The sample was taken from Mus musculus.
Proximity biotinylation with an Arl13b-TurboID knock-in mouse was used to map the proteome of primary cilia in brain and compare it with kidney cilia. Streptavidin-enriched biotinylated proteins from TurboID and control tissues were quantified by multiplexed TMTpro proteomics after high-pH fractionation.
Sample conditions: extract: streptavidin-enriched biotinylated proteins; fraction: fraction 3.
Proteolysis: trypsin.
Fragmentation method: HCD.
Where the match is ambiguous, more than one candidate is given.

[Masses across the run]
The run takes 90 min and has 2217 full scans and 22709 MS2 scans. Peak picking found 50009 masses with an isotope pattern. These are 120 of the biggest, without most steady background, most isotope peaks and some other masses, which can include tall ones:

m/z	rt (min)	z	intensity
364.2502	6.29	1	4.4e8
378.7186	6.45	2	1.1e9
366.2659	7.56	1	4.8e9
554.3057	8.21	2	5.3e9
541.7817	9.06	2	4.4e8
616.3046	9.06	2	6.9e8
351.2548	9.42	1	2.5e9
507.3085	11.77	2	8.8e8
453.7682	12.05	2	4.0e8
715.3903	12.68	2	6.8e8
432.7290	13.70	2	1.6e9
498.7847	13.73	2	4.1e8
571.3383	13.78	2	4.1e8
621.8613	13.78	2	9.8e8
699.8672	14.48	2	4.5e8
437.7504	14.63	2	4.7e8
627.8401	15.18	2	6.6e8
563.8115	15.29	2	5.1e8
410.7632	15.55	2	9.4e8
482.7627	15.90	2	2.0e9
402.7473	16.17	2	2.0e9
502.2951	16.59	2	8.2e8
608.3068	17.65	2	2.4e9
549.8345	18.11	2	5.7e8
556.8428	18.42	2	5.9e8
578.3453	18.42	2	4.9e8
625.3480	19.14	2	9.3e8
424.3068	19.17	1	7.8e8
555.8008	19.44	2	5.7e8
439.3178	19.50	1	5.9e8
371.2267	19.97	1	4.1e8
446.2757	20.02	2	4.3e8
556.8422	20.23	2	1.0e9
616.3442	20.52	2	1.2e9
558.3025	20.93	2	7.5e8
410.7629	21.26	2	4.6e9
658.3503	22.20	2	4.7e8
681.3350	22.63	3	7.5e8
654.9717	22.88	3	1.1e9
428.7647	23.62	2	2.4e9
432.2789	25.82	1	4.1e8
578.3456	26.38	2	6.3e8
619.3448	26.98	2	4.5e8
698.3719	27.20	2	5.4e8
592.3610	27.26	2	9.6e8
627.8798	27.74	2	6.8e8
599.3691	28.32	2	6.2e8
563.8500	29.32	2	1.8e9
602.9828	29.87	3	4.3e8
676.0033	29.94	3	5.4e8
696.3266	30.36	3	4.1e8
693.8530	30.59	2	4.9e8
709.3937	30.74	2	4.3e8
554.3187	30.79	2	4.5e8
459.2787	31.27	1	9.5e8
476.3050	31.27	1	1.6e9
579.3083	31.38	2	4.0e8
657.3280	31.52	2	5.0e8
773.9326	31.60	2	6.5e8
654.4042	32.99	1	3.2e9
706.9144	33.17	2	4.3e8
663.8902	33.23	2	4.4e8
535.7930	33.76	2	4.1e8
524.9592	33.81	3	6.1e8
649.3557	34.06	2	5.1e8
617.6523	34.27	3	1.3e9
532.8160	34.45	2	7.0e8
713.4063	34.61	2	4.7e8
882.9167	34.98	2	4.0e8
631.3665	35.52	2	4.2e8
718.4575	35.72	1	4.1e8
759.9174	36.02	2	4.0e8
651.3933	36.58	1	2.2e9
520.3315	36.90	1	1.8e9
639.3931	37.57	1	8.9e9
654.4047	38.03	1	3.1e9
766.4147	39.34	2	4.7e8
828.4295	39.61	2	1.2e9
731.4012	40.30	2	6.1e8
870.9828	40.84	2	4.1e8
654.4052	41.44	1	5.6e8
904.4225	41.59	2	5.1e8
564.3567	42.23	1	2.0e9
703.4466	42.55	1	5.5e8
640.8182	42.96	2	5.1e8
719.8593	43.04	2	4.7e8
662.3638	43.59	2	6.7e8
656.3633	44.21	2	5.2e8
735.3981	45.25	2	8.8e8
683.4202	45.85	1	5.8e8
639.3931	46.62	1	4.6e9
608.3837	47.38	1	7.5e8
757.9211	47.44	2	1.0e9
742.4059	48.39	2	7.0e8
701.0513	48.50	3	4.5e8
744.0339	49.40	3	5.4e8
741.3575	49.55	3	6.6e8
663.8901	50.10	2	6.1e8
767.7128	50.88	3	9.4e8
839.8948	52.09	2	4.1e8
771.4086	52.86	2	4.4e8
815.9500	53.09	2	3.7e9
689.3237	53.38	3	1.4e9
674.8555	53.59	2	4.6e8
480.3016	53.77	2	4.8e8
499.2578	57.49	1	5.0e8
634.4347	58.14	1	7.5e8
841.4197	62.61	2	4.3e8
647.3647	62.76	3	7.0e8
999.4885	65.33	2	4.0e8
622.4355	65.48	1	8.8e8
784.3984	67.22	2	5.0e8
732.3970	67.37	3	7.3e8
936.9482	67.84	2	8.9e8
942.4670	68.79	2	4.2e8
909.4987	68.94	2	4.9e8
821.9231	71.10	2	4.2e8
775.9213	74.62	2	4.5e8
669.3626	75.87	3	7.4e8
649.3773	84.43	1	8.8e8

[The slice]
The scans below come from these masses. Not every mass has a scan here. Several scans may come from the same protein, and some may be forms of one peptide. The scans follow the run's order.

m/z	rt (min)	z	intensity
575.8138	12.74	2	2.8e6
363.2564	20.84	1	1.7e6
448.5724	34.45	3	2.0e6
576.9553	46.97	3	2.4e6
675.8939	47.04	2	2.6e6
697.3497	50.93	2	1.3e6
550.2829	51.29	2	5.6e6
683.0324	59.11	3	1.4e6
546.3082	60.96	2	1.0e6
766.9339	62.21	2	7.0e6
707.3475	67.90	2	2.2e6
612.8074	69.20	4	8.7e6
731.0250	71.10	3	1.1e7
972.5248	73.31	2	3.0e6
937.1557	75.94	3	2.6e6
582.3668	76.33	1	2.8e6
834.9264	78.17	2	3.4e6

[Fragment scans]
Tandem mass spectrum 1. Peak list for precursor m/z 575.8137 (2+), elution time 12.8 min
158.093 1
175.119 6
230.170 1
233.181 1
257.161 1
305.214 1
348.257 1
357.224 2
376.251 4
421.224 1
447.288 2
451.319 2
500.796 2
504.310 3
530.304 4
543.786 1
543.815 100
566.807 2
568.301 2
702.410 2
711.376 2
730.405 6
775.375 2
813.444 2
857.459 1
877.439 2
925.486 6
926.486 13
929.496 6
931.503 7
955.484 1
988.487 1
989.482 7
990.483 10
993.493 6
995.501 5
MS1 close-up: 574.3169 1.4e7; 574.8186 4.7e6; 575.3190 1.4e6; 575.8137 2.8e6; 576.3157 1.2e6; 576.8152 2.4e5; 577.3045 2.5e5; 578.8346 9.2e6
Interpreted peaks: y1-NH3 at 158.093, y1 at 175.119, y2-NH3 at 257.161, tag ion at 305.214, a1 at 348.257, y3-CH4SO at 357.224, b1 at 376.251, y3 at 421.224, b2 at 447.288, b3 at 504.310, precursor-CH4SO 2+ at 543.815, precursor-H2O 2+ at 566.807, a5 at 702.410, y7-CH4SO at 711.376, b5 at 730.405, y7 at 775.375, b6-CH4SO at 813.444, b6 at 877.439
Best match: [+304.2071]-AAGPEM[+15.9949]VR
Match probability: 85%

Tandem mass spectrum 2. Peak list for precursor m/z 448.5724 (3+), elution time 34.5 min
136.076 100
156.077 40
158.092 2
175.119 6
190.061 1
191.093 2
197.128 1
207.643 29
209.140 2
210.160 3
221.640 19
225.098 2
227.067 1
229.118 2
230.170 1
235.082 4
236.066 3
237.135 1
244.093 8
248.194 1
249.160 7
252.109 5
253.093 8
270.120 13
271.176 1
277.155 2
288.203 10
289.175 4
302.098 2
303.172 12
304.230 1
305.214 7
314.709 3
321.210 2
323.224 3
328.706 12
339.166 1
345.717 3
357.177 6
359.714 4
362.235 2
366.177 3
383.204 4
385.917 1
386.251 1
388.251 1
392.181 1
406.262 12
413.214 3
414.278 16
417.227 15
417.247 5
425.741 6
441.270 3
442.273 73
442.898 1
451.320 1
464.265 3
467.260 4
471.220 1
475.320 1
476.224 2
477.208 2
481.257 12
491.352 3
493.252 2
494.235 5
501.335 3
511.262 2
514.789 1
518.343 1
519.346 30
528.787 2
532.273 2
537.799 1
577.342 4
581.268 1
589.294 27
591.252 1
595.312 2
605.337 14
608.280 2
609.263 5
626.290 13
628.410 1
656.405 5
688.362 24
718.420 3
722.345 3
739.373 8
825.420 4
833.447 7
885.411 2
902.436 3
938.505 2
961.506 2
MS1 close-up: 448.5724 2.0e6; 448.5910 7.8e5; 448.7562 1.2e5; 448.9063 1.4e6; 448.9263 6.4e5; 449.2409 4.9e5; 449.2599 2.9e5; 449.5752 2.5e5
Interpreted peaks: imm. Y at 136.076, y1 at 156.077, b1 2+ at 221.640, internal LD at 229.118, internal DQ at 244.093, internal YL-CO at 249.160, y2-H2O at 252.109, y2-NH3 at 253.093, y2 at 270.120, internal YL at 277.155, b2 2+ at 303.172, tag ion at 305.214, internal LDQ at 357.177, b3 2+ at 359.714, y3-NH3 at 366.177, y3 at 383.204, internal YLD at 392.181, a1 at 414.278, b4 2+ at 417.227, b1 at 442.273, precursor-NH3 3+ at 442.898, internal DQLN at 471.220, b5 2+ at 481.257, y4-H2O at 493.252, y4-NH3 at 494.235, y4 at 511.262, b6 2+ at 537.799, a2 at 577.342, b2 at 605.337, y5-H2O at 608.280, y5-NH3 at 609.263, y5 at 626.290, b3 at 718.420, y6-NH3 at 722.345, y6 at 739.373, b4 at 833.447, y7-NH3 at 885.411, y7 at 902.436, b5 at 961.506
Best match: [+304.2071]-HYLDQLNH
Match probability: 99%

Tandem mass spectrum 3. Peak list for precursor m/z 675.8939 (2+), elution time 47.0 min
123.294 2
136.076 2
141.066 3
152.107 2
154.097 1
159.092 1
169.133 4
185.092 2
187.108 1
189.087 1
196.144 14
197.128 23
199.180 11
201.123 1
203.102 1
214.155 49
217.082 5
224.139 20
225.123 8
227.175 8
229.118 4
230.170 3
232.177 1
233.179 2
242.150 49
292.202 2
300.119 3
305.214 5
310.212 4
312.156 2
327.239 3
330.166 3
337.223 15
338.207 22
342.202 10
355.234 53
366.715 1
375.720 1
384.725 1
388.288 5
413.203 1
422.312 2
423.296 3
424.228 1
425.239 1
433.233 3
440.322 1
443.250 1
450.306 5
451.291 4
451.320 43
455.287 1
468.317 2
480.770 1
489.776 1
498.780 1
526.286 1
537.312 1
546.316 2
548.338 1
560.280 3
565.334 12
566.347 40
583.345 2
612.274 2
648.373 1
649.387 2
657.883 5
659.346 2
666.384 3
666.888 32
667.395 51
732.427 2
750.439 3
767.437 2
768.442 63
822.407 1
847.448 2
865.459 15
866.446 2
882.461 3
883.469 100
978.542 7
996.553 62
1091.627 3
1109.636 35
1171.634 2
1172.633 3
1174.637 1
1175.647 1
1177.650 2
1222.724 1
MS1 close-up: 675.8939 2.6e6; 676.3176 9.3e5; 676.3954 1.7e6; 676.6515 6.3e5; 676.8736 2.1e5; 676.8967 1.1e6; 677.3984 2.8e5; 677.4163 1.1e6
Interpreted peaks: internal TT-H2O at 185.092, internal DT-CO at 189.087, internal LL-CO at 199.180, internal LD-CO at 201.123, internal TT at 203.102, a2 at 214.155, internal DT at 217.082, b2-H2O at 224.139, b2-NH3 at 225.123, internal LL at 227.175, internal LD at 229.118, b2 at 242.150, tag ion at 305.214, internal LDT-H2O at 312.156, a3 at 327.239, internal LDT at 330.166, b3-H2O at 337.223, b3-NH3 at 338.207, internal LLD at 342.202, b3 at 355.234, y4-H2O 2+ at 375.720, y4 2+ at 384.725, y5-H2O 2+ at 433.233, a4 at 440.322, internal LLDT at 443.250, b4-H2O at 450.306, b4-NH3 at 451.291, y1 at 451.320, internal LLLD at 455.287, b4 at 468.317, y6-H2O 2+ at 489.776, y6 2+ at 498.780, y7-H2O 2+ at 546.316, y2-H2O at 548.338, b5-H2O at 565.334, y2 at 566.347, b5 at 583.345, y3-H2O at 649.387, b6-H2O at 666.384, precursor-H2O 2+ at 666.888, y3 at 667.395, y4-H2O at 750.439, b7-H2O at 767.437, y4 at 768.442, y5-H2O at 865.459, y5-NH3 at 866.446, b8-H2O at 882.461, y5 at 883.469, y6-H2O at 978.542, y6 at 996.553, y7-H2O at 1091.627, y7 at 1109.636, y8 at 1222.724
Best match: QLLLDTTDK[+304.2071]
Match probability: 99%

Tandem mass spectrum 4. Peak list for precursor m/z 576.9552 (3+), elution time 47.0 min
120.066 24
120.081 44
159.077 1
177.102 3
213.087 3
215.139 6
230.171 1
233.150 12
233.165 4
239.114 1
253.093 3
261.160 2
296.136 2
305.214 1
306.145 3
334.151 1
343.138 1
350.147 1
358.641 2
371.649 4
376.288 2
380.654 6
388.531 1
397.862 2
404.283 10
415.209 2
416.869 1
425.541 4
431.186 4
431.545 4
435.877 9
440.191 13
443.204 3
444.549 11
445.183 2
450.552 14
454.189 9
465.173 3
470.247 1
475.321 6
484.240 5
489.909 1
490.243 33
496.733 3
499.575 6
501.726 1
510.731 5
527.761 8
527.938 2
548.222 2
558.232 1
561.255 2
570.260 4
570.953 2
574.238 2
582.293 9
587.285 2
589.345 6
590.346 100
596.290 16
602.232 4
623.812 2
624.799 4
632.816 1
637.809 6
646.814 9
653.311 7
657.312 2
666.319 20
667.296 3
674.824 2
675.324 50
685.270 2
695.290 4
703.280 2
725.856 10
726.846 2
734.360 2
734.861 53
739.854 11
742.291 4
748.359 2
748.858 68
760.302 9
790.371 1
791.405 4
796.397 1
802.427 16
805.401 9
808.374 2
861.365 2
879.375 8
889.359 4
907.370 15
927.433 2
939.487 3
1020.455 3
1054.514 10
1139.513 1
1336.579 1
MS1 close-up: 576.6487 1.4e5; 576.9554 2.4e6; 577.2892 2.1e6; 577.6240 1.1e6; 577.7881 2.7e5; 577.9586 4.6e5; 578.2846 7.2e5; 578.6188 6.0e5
Interpreted peaks: y1 at 120.066, imm. F at 120.081, internal TG at 159.077, internal DP at 213.087, y2-H2O at 215.139, y2 at 233.150, internal FL-CO at 233.165, internal HT at 239.114, internal DH at 253.093, internal FL at 261.160, internal HTG at 296.136, tag ion at 305.214, internal TGF at 306.145, internal PDH at 350.147, a1 at 376.288, b1 at 404.283, internal HTGF at 443.204, internal DPDH at 465.173, b6 2+ at 470.247, b2 at 475.321, b7 2+ at 527.761, y10-H2O 2+ at 561.255, y10 2+ at 570.260, precursor-H2O 3+ at 570.953, b8-H2O 2+ at 587.285, b3 at 590.346, b8 2+ at 596.290, internal PDHDH at 602.232, b9-H2O 2+ at 637.809, b9 2+ at 646.814, b10-H2O 2+ at 666.319, b10 2+ at 675.324, internal PDHDHT at 703.280, b11-H2O 2+ at 739.854, b11 2+ at 748.858, y7 at 790.371, b12-H2O 2+ at 796.397, b5 at 802.427, b12 2+ at 805.401, y8 at 927.433, b6 at 939.487, b7 at 1054.514, y10 at 1139.513
Best match: [+304.2071]-VADPDHDHTGFLT
Match probability: 99%

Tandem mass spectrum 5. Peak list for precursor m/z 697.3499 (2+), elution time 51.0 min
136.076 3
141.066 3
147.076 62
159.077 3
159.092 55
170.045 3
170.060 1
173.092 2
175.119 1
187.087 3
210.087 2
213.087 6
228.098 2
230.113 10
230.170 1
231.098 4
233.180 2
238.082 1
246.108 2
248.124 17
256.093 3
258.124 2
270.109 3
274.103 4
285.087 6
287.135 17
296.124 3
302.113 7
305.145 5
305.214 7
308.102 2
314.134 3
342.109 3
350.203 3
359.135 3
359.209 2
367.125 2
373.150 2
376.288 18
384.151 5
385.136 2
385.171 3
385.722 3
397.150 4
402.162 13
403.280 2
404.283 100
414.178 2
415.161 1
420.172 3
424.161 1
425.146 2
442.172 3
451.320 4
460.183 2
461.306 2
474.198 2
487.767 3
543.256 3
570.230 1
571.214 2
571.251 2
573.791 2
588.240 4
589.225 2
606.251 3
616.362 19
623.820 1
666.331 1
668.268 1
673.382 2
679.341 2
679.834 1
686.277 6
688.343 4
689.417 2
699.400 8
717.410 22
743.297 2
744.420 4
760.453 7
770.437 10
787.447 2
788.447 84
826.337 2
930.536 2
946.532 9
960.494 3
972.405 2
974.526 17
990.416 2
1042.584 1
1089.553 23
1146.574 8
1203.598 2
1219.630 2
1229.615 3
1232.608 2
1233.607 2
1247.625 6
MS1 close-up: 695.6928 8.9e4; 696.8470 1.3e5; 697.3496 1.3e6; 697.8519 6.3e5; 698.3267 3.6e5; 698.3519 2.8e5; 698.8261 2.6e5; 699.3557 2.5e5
Interpreted peaks: internal GT-H2O at 141.066, y1 at 147.076, internal GT at 159.077, imm. W at 159.092, internal TA at 173.092, internal PD at 213.087, y2-H2O at 230.113, y2-NH3 at 231.098, y2 at 248.124, internal DGT-H2O at 256.093, internal AW at 258.124, internal DGT at 274.103, y3-H2O at 287.135, internal PDT-H2O at 296.124, internal WD at 302.113, y3 at 305.145, tag ion at 305.214, internal PDT at 314.134, internal WDG at 359.135, internal AWD at 373.150, a1 at 376.288, internal PDTA at 385.171, y4-H2O at 402.162, b1 at 404.283, y4 at 420.172, internal WDGT at 460.183, internal DTAW at 474.198, internal PDTAW at 571.251, y5-H2O at 588.240, y5-NH3 at 589.225, y5 at 606.251, b3 at 616.362, internal PDTAWD at 686.277, precursor-H2O 2+ at 688.343, a4 at 689.417, b4-H2O at 699.400, b4 at 717.410, a5 at 760.453, b5-H2O at 770.437, b5 at 788.447, a6 at 946.532, y9-H2O at 972.405, b6 at 974.526, y9 at 990.416, b7 at 1089.553, b8 at 1146.574, a9 at 1219.630, b9-H2O at 1229.615, b9 at 1247.625
Best match: [+304.2071]-VPDTAWDGTQ
Match probability: 99%

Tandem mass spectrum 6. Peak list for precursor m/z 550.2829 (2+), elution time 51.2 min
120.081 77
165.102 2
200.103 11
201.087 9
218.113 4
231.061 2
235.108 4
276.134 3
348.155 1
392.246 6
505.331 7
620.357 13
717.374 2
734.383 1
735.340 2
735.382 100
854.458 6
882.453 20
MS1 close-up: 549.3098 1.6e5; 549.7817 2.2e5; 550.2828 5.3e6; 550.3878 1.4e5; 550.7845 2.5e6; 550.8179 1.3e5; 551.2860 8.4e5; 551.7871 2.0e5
Interpreted peaks: imm. F at 120.081, y2-H2O at 200.103, y2-NH3 at 201.087, y2 at 218.113, internal DD at 231.061, internal FQ at 276.134, y3-NH3 at 348.155, b1 at 392.246, b2 at 505.331, b3 at 620.357, b4-H2O at 717.374, b4 at 735.382, a5 at 854.458, b5 at 882.453
Best match: [+304.2071]-SLDDFQA
Match probability: 98%

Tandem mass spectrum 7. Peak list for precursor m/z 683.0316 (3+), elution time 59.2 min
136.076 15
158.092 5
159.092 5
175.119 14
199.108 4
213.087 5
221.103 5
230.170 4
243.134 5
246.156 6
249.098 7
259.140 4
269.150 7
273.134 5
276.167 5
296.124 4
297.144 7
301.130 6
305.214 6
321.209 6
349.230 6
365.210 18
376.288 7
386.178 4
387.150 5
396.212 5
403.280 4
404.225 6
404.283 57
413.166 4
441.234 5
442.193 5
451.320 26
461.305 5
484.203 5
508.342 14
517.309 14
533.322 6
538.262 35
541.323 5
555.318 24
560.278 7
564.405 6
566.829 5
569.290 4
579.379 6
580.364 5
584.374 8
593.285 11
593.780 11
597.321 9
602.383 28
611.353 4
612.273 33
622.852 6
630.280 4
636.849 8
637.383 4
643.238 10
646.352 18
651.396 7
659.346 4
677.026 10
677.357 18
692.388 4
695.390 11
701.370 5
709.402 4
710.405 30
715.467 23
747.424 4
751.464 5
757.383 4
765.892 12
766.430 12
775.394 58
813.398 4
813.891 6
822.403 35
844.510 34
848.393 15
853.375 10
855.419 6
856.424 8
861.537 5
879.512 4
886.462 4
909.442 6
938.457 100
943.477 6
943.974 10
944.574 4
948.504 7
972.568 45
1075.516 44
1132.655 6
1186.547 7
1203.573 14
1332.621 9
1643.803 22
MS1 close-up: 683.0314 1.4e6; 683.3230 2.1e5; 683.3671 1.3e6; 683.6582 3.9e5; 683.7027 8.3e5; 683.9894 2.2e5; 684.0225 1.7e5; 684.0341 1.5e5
Interpreted peaks: imm. Y at 136.076, y1-NH3 at 158.092, y1 at 175.119, internal PT at 199.108, internal LE at 243.134, y2-NH3 at 259.140, internal HY-CO at 273.134, y2 at 276.167, internal HY at 301.130, tag ion at 305.214, a1 at 376.288, y3 at 404.225, b1 at 404.283, internal PTLE at 441.234, y4 at 517.309, y8 2+ at 538.262, b7 2+ at 555.318, internal PTLEQ at 569.290, b3-H2O at 584.374, y9-H2O 2+ at 593.285, y9-NH3 2+ at 593.780, b3 at 602.383, b8 2+ at 636.849, y5 at 646.352, precursor-H2O 3+ at 677.026, precursor-NH3 3+ at 677.357, b9 2+ at 701.370, b4 at 715.467, y6-H2O at 757.383, b10 2+ at 765.892, y6 at 775.394, y13-H2O 2+ at 813.398, y13-NH3 2+ at 813.891, y13 2+ at 822.403, b5 at 844.510, b12 2+ at 886.462, y7 at 938.457, a6 at 944.574, b6 at 972.568, y8 at 1075.516, y9-NH3 at 1186.547, y9 at 1203.573, y10 at 1332.621, y13 at 1643.803
Best match: [+304.2071]-VPTLEQHYEELQTR
Match probability: 99%

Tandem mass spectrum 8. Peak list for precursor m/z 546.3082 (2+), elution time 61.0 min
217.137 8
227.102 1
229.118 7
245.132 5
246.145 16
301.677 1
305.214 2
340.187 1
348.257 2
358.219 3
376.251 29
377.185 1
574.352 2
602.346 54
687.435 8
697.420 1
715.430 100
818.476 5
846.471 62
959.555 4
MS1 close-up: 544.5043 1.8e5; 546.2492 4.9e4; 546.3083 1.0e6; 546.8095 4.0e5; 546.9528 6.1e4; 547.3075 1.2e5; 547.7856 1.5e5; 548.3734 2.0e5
Interpreted peaks: internal IM-CO at 217.137, internal PE at 227.102, y2-NH3 at 229.118, internal IM at 245.132, y2 at 246.145, tag ion at 305.214, internal PEI at 340.187, a1 at 348.257, b1 at 376.251, y3 at 377.185, a3 at 574.352, b3 at 602.346, a4 at 687.435, b4-H2O at 697.420, b4 at 715.430, a5 at 818.476, b5 at 846.471, b6 at 959.555
Best match: [+304.2071]-APEIMLN
Match probability: 99%

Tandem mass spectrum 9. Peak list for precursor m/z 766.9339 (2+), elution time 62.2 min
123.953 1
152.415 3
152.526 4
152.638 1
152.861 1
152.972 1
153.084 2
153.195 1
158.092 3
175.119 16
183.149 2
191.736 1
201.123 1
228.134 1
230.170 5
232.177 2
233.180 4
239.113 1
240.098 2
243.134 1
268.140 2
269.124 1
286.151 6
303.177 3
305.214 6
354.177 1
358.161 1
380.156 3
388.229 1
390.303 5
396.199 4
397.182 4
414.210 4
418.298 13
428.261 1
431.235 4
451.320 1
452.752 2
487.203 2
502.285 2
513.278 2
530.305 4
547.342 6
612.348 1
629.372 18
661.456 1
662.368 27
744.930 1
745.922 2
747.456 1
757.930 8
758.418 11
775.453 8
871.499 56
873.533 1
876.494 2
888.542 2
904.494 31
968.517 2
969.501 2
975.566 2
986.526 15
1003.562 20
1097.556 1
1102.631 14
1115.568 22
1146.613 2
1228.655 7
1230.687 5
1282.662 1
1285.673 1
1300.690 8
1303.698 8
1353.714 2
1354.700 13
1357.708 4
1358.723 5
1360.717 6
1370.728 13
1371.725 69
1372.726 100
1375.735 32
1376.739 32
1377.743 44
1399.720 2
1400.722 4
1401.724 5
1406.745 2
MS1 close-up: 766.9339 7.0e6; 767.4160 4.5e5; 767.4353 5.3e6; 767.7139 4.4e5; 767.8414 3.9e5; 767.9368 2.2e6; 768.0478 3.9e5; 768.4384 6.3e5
Interpreted peaks: y1-NH3 at 158.092, y1 at 175.119, internal VQ at 228.134, internal LE at 243.134, y2-NH3 at 286.151, y2 at 303.177, tag ion at 305.214, internal EDL at 358.161, a1 at 390.303, y3-NH3 at 414.210, b1 at 418.298, y3 at 431.235, internal EDLE at 487.203, y4-NH3 at 513.278, y4 at 530.305, b2 at 547.342, y5-NH3 at 612.348, y5 at 629.372, b3 at 662.368, a4 at 747.456, precursor-H2O 2+ at 757.930, y6 at 758.418, b4 at 775.453, y7 at 871.499, a5 at 876.494, b5 at 904.494, y8-H2O at 968.517, y8-NH3 at 969.501, a6 at 975.566, y8 at 986.526, b6 at 1003.562, y9-H2O at 1097.556, b7 at 1102.631, y9 at 1115.568, b8 at 1230.687
Best match: [+304.2071]-LEDLEVVQQR
Match probability: 99%

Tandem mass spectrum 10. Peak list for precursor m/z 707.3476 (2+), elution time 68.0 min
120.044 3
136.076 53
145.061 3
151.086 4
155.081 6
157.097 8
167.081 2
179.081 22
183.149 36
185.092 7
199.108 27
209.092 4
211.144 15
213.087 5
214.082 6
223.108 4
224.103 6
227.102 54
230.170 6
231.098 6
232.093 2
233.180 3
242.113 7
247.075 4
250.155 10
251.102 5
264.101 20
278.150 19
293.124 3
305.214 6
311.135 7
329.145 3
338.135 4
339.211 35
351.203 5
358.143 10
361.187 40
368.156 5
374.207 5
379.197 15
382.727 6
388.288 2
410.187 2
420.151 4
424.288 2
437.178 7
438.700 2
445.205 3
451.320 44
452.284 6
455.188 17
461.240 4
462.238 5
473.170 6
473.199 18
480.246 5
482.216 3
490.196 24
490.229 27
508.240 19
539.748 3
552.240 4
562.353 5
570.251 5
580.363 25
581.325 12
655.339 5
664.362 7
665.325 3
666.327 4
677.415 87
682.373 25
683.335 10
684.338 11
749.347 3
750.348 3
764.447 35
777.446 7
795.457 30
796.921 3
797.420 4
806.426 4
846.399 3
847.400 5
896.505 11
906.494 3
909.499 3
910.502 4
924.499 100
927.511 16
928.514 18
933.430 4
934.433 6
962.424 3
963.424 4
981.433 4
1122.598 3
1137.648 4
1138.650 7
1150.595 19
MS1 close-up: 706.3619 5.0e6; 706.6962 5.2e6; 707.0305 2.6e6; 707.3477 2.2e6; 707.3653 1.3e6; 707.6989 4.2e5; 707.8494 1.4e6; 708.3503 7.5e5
Interpreted peaks: y2-NH3 at 247.075, y2 at 264.101, tag ion at 305.214, internal PEM at 358.143, a1 at 424.288, b1 at 452.284, y4-NH3 at 473.170, y4 at 490.196, b2 at 581.325, b3-H2O at 664.362, b3 at 682.373, b4-H2O at 777.446, b4 at 795.457, a5 at 896.505, b5-H2O at 906.494, b5 at 924.499, a7 at 1122.598, b7 at 1150.595
Best match: [+304.2071]-FETLEPEMN
Match probability: 98%

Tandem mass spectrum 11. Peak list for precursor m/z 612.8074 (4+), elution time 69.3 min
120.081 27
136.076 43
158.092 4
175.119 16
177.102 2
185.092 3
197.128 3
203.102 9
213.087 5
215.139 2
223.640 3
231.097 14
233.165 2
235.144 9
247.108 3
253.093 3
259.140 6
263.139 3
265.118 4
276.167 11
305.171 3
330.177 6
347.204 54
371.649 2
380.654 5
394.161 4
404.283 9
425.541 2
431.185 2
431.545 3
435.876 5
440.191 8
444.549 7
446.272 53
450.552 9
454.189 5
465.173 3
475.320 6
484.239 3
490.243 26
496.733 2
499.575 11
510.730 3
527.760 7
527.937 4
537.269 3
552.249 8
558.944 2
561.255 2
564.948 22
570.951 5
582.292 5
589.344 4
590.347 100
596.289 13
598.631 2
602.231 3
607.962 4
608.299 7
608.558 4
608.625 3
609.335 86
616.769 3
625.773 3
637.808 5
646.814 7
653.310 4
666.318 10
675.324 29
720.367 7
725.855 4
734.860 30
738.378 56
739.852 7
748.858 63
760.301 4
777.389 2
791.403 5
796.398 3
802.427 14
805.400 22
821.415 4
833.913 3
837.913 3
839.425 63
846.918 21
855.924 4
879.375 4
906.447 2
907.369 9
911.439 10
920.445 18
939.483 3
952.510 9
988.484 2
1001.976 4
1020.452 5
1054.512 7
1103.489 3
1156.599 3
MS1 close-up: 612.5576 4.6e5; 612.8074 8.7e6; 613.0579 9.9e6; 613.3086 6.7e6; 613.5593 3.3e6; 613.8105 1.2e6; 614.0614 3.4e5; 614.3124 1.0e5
Compared with scan 4, the neutral mass is about 719.36 Da heavier. The peaks in common include that scan's b6, b7, b7 2+, b8 2+, b9 2+, b10 2+, b11 2+ and b12 2+. Moved by the same mass: that scan's y1 to 839.425 (y7 here), y2 to 952.510 (y8 here).
Interpreted peaks: imm. F at 120.081, imm. Y at 136.076, y1-NH3 at 158.092, y1 at 175.119, internal DP-CO at 185.092, internal LT-H2O at 197.128, internal TE-CO at 203.102, internal DP at 213.087, internal LT at 215.139, y4 2+ at 223.640, internal TE at 231.097, internal YV-CO at 235.144, internal DH at 253.093, y2-NH3 at 259.140, internal YV at 263.139, y2 at 276.167, y5 2+ at 305.171, y3-NH3 at 330.177, y3 at 347.204, internal TEY at 394.161, b1 at 404.283, b9 3+ at 431.545, y4 at 446.272, b10 3+ at 450.552, internal DPDH at 465.173, b2 at 475.320, b11 3+ at 499.575, b7 2+ at 527.760, b12 3+ at 537.269, b13 3+ at 570.951, b3 at 590.347, b8 2+ at 596.289, internal PDHDH at 602.231, y5 at 609.335, b9-H2O 2+ at 637.808, b9 2+ at 646.814, b10-H2O 2+ at 666.318, b10 2+ at 675.324, y6-H2O at 720.367, y6 at 738.378, b11-H2O 2+ at 739.852, b11 2+ at 748.858, b12-H2O 2+ at 796.398, b5 at 802.427, b12 2+ at 805.400, y7-H2O at 821.415, y7 at 839.425, b13-H2O 2+ at 846.918, b13 2+ at 855.924, b14-H2O 2+ at 911.439, b14 2+ at 920.445, b6 at 939.483, y8 at 952.510, b15 2+ at 1001.976, b7 at 1054.512, y10 at 1156.599
Best match: [+304.2071]-VADPDHDHTGFLTEYVATR
Match probability: 99%

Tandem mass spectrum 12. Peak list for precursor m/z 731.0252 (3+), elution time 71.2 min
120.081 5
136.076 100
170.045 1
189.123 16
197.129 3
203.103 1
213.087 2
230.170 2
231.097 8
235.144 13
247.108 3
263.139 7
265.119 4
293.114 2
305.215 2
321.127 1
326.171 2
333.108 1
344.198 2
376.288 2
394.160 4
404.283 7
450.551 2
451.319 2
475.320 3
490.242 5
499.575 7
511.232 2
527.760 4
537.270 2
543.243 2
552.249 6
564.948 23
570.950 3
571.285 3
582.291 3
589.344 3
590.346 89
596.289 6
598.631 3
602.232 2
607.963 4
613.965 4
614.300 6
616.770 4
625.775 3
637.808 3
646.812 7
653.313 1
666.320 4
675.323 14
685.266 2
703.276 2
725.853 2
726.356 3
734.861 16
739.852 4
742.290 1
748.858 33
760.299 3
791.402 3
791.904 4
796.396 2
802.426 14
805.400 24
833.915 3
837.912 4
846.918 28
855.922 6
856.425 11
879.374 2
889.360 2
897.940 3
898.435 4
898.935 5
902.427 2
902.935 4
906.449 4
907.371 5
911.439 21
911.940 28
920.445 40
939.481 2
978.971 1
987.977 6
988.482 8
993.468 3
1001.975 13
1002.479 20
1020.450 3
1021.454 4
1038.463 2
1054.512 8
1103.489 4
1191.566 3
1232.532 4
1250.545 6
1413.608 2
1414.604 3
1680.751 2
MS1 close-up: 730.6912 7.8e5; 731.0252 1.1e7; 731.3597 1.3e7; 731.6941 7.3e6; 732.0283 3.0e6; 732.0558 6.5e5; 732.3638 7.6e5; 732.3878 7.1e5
Compared with scan 11, this peptide measures about 257.15 Da lighter. Shared peaks include scan 11's b8 2+, b9 2+, b10 2+, b11 2+, b12 2+, b13 2+, b14 2+ and b15 2+. Shifted by that mass: scan 11's y4 to 189.123 (y2 here).
Interpreted peaks: imm. F at 120.081, imm. Y at 136.076, y2 at 189.123, internal TE-CO at 203.103, internal DP at 213.087, internal TE at 231.097, internal YV-CO at 235.144, internal YV at 263.139, internal EY-CO at 265.119, internal EY at 293.114, tag ion at 305.215, a1 at 376.288, internal TEY at 394.160, b1 at 404.283, b2 at 475.320, b7 2+ at 527.760, b3 at 590.346, b8 2+ at 596.289, internal PDHDH at 602.232, b9-H2O 2+ at 637.808, b9 2+ at 646.812, b10-H2O 2+ at 666.320, b10 2+ at 675.323, internal PDHDHT at 703.276, b11-H2O 2+ at 739.852, b11 2+ at 748.858, b12-H2O 2+ at 796.396, b5 at 802.426, b12 2+ at 805.400, b13-H2O 2+ at 846.918, b13 2+ at 855.922, b13 2+ M+1 at 856.425, b14-H2O 2+ at 911.439, b14-H2O 2+ M+1 at 911.940, b14 2+ at 920.445, b6 at 939.481, b15 2+ at 1001.975, b15 2+ M+1 at 1002.479, b7 at 1054.512, b8 at 1191.566
Best match: [+304.2071]-VADPDHDHTGFLTEYVA
Match probability: 99%

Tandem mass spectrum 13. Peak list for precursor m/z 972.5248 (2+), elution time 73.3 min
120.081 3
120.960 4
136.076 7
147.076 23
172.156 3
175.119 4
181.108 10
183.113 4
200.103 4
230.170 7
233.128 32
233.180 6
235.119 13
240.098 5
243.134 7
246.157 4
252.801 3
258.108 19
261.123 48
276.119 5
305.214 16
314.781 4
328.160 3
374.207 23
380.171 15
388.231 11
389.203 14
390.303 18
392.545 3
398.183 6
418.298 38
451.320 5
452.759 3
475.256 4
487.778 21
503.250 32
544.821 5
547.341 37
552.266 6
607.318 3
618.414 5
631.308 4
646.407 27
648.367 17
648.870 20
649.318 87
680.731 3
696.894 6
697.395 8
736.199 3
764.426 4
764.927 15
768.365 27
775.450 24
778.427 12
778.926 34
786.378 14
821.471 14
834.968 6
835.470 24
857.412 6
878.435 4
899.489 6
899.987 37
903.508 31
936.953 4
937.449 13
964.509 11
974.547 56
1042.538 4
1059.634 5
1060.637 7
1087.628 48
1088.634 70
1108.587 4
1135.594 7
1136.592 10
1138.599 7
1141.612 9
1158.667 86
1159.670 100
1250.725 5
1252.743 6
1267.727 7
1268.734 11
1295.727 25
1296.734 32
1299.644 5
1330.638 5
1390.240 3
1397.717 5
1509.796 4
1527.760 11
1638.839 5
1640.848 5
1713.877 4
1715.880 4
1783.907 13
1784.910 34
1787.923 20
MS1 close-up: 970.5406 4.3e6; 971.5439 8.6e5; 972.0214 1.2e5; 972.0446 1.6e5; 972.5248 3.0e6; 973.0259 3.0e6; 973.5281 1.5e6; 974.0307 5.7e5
Interpreted peaks: imm. Y at 136.076, y1 at 147.076, internal QA at 200.103, internal PY-CO at 233.128, internal HP at 235.119, internal LE at 243.134, y2-H2O at 258.108, internal PY at 261.123, y2 at 276.119, tag ion at 305.214, internal PYL at 374.207, y3 at 389.203, a1 at 390.303, internal HPY at 398.183, b1 at 418.298, internal PYLE at 503.250, b2 at 547.341, y4 at 552.266, a3 at 618.414, y5-H2O at 631.308, b3 at 646.407, b9 2+ at 648.367, b9 2+ M+1 at 648.870, y5 at 649.318, b10 2+ at 696.894, b10 2+ M+1 at 697.395, y6-H2O at 768.365, b4 at 775.450, b11 2+ at 778.427, y6 at 786.378, b12 2+ at 834.968, y7 at 857.412, b13 2+ at 899.489, b5 at 903.508, b6 at 974.547, a7 at 1059.634, a7 M+1 at 1060.637, b7 at 1087.628, b8 at 1158.667, b8 M+1 at 1159.670, a9 at 1267.727, a9 M+1 at 1268.734, b9 at 1295.727, b9 M+1 at 1296.734, y12 at 1397.717
Best match: [+304.2071]-IEVEQALAHPYLEQ
Match probability: 99%

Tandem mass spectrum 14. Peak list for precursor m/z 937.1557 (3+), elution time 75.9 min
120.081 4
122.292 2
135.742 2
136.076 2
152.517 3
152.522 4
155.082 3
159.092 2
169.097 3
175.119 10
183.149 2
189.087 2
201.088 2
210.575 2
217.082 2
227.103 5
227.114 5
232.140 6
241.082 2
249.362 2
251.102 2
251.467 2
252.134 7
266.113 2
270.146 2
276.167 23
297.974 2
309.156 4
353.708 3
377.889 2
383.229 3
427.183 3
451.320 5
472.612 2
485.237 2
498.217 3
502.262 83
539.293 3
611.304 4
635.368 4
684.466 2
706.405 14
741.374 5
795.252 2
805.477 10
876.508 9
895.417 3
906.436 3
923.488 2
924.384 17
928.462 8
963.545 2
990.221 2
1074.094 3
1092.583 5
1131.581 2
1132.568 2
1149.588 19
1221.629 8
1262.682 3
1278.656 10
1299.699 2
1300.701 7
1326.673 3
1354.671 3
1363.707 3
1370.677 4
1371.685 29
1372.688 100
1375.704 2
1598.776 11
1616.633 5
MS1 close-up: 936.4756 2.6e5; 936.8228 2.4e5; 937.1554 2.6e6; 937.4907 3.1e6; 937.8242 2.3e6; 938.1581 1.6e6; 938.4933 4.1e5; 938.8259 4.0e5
Interpreted peaks: y2 at 227.114, y5 2+ at 270.146, internal PATL at 383.229, internal PEAE at 427.183, internal PEAEA at 498.217, y5 at 539.293, internal PEAEAL at 611.304, b3 at 635.368, b4 at 706.405, b5 at 805.477, b6 at 876.508, y9 at 923.488, b7 at 963.545, b8 at 1092.583, y11-H2O at 1131.581, y11-NH3 at 1132.568, y11 at 1149.588, b9 at 1221.629, y12 at 1262.682, b10 at 1278.656, y13 at 1363.707, b11 at 1375.704
Best match: [+304.2071]-TQTAVASEEGPATLPEAEALLAQHA
Match probability: 99%

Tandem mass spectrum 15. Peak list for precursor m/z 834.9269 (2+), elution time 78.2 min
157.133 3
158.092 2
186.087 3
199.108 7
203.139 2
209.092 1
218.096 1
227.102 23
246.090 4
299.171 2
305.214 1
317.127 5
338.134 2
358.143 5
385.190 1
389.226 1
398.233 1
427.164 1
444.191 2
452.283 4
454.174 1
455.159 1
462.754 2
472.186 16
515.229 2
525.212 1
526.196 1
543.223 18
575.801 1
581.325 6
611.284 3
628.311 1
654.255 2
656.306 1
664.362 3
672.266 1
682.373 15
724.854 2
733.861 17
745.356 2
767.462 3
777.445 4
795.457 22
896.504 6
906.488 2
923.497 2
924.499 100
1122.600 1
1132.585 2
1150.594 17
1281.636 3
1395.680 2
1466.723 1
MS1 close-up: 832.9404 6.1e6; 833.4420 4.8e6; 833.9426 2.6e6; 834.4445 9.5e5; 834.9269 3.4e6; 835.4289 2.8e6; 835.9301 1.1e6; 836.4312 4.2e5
Against scan 10, the neutral mass is about 255.16 Da heavier. The peaks in common include scan 10's b1, b2, b3, b4, b5 and b7. Shifted by that mass: scan 10's y4 to 745.356 (y7 here).
Interpreted peaks: internal NA-CO at 158.092, internal NA at 186.087, internal EP-CO at 199.108, y2 at 203.139, internal EP-H2O at 209.092, internal MN-CO at 218.096, internal EP at 227.102, internal MN at 246.090, internal NAL at 299.171, tag ion at 305.214, internal MNA at 317.127, internal PEM at 358.143, b1 at 452.283, internal PEMN at 472.186, internal PEMNA at 543.223, b2 at 581.325, internal PEMNAL at 656.306, b3-H2O at 664.362, b3 at 682.373, y7 at 745.356, a4 at 767.462, b4-H2O at 777.445, b4 at 795.457, a5 at 896.504, b5-H2O at 906.488, b5 at 924.499, a7 at 1122.600, b7-H2O at 1132.585, b7 at 1150.594, b8 at 1281.636, b9 at 1395.680, b10 at 1466.723
Best match: [+304.2071]-FETLEPEMNALA
Match probability: 99%

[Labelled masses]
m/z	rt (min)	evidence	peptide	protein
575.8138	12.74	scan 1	[+304.2071]-AAGPEM[+15.9949]VR	Mapk1
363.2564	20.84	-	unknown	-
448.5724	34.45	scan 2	[+304.2071]-HYLDQLNH	Mapk1 (or a close relative)
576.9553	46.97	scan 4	[+304.2071]-VADPDHDHTGFLT	Mapk1
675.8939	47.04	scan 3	QLLLDTTDK[+304.2071]	Sptbn2
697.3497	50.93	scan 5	[+304.2071]-VPDTAWDGTQ	Sptbn2
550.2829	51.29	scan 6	[+304.2071]-SLDDFQA	Sptbn2
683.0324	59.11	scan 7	[+304.2071]-VPTLEQHYEELQTR	a variant or close relative of Sptbn2
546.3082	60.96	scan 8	[+304.2071]-APEIMLN	Mapk1 (or a close relative)
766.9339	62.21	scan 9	[+304.2071]-LEDLEVVQQR	Sptbn2
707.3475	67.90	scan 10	[+304.2071]-FETLEPEMN	Sptbn2
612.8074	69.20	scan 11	[+304.2071]-VADPDHDHTGFLTEYVATR	Mapk1
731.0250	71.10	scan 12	[+304.2071]-VADPDHDHTGFLTEYVA	Mapk1
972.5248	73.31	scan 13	[+304.2071]-IEVEQALAHPYLEQ	Mapk1
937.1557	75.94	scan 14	[+304.2071]-TQTAVASEEGPATLPEAEALLAQHA	Sptbn2
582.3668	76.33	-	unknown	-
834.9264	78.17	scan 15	[+304.2071]-FETLEPEMNALA	Sptbn2

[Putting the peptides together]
- Scans 1, 2, 4, 8, 11, 12 and 13: 7 peptides of Mitogen-activated protein kinase 1 (Mapk1, P63085). These scans cover residues 6-13, 171-189, 193-199, 230-237 and 300-313 of its 358 residues. 2 of the peptides could also come from a close relative.
- Scans 3, 5, 6, 7, 9, 10, 14 and 15: 8 peptides of Spectrin beta chain (Sptbn2, Q68FG2) or of its close relatives.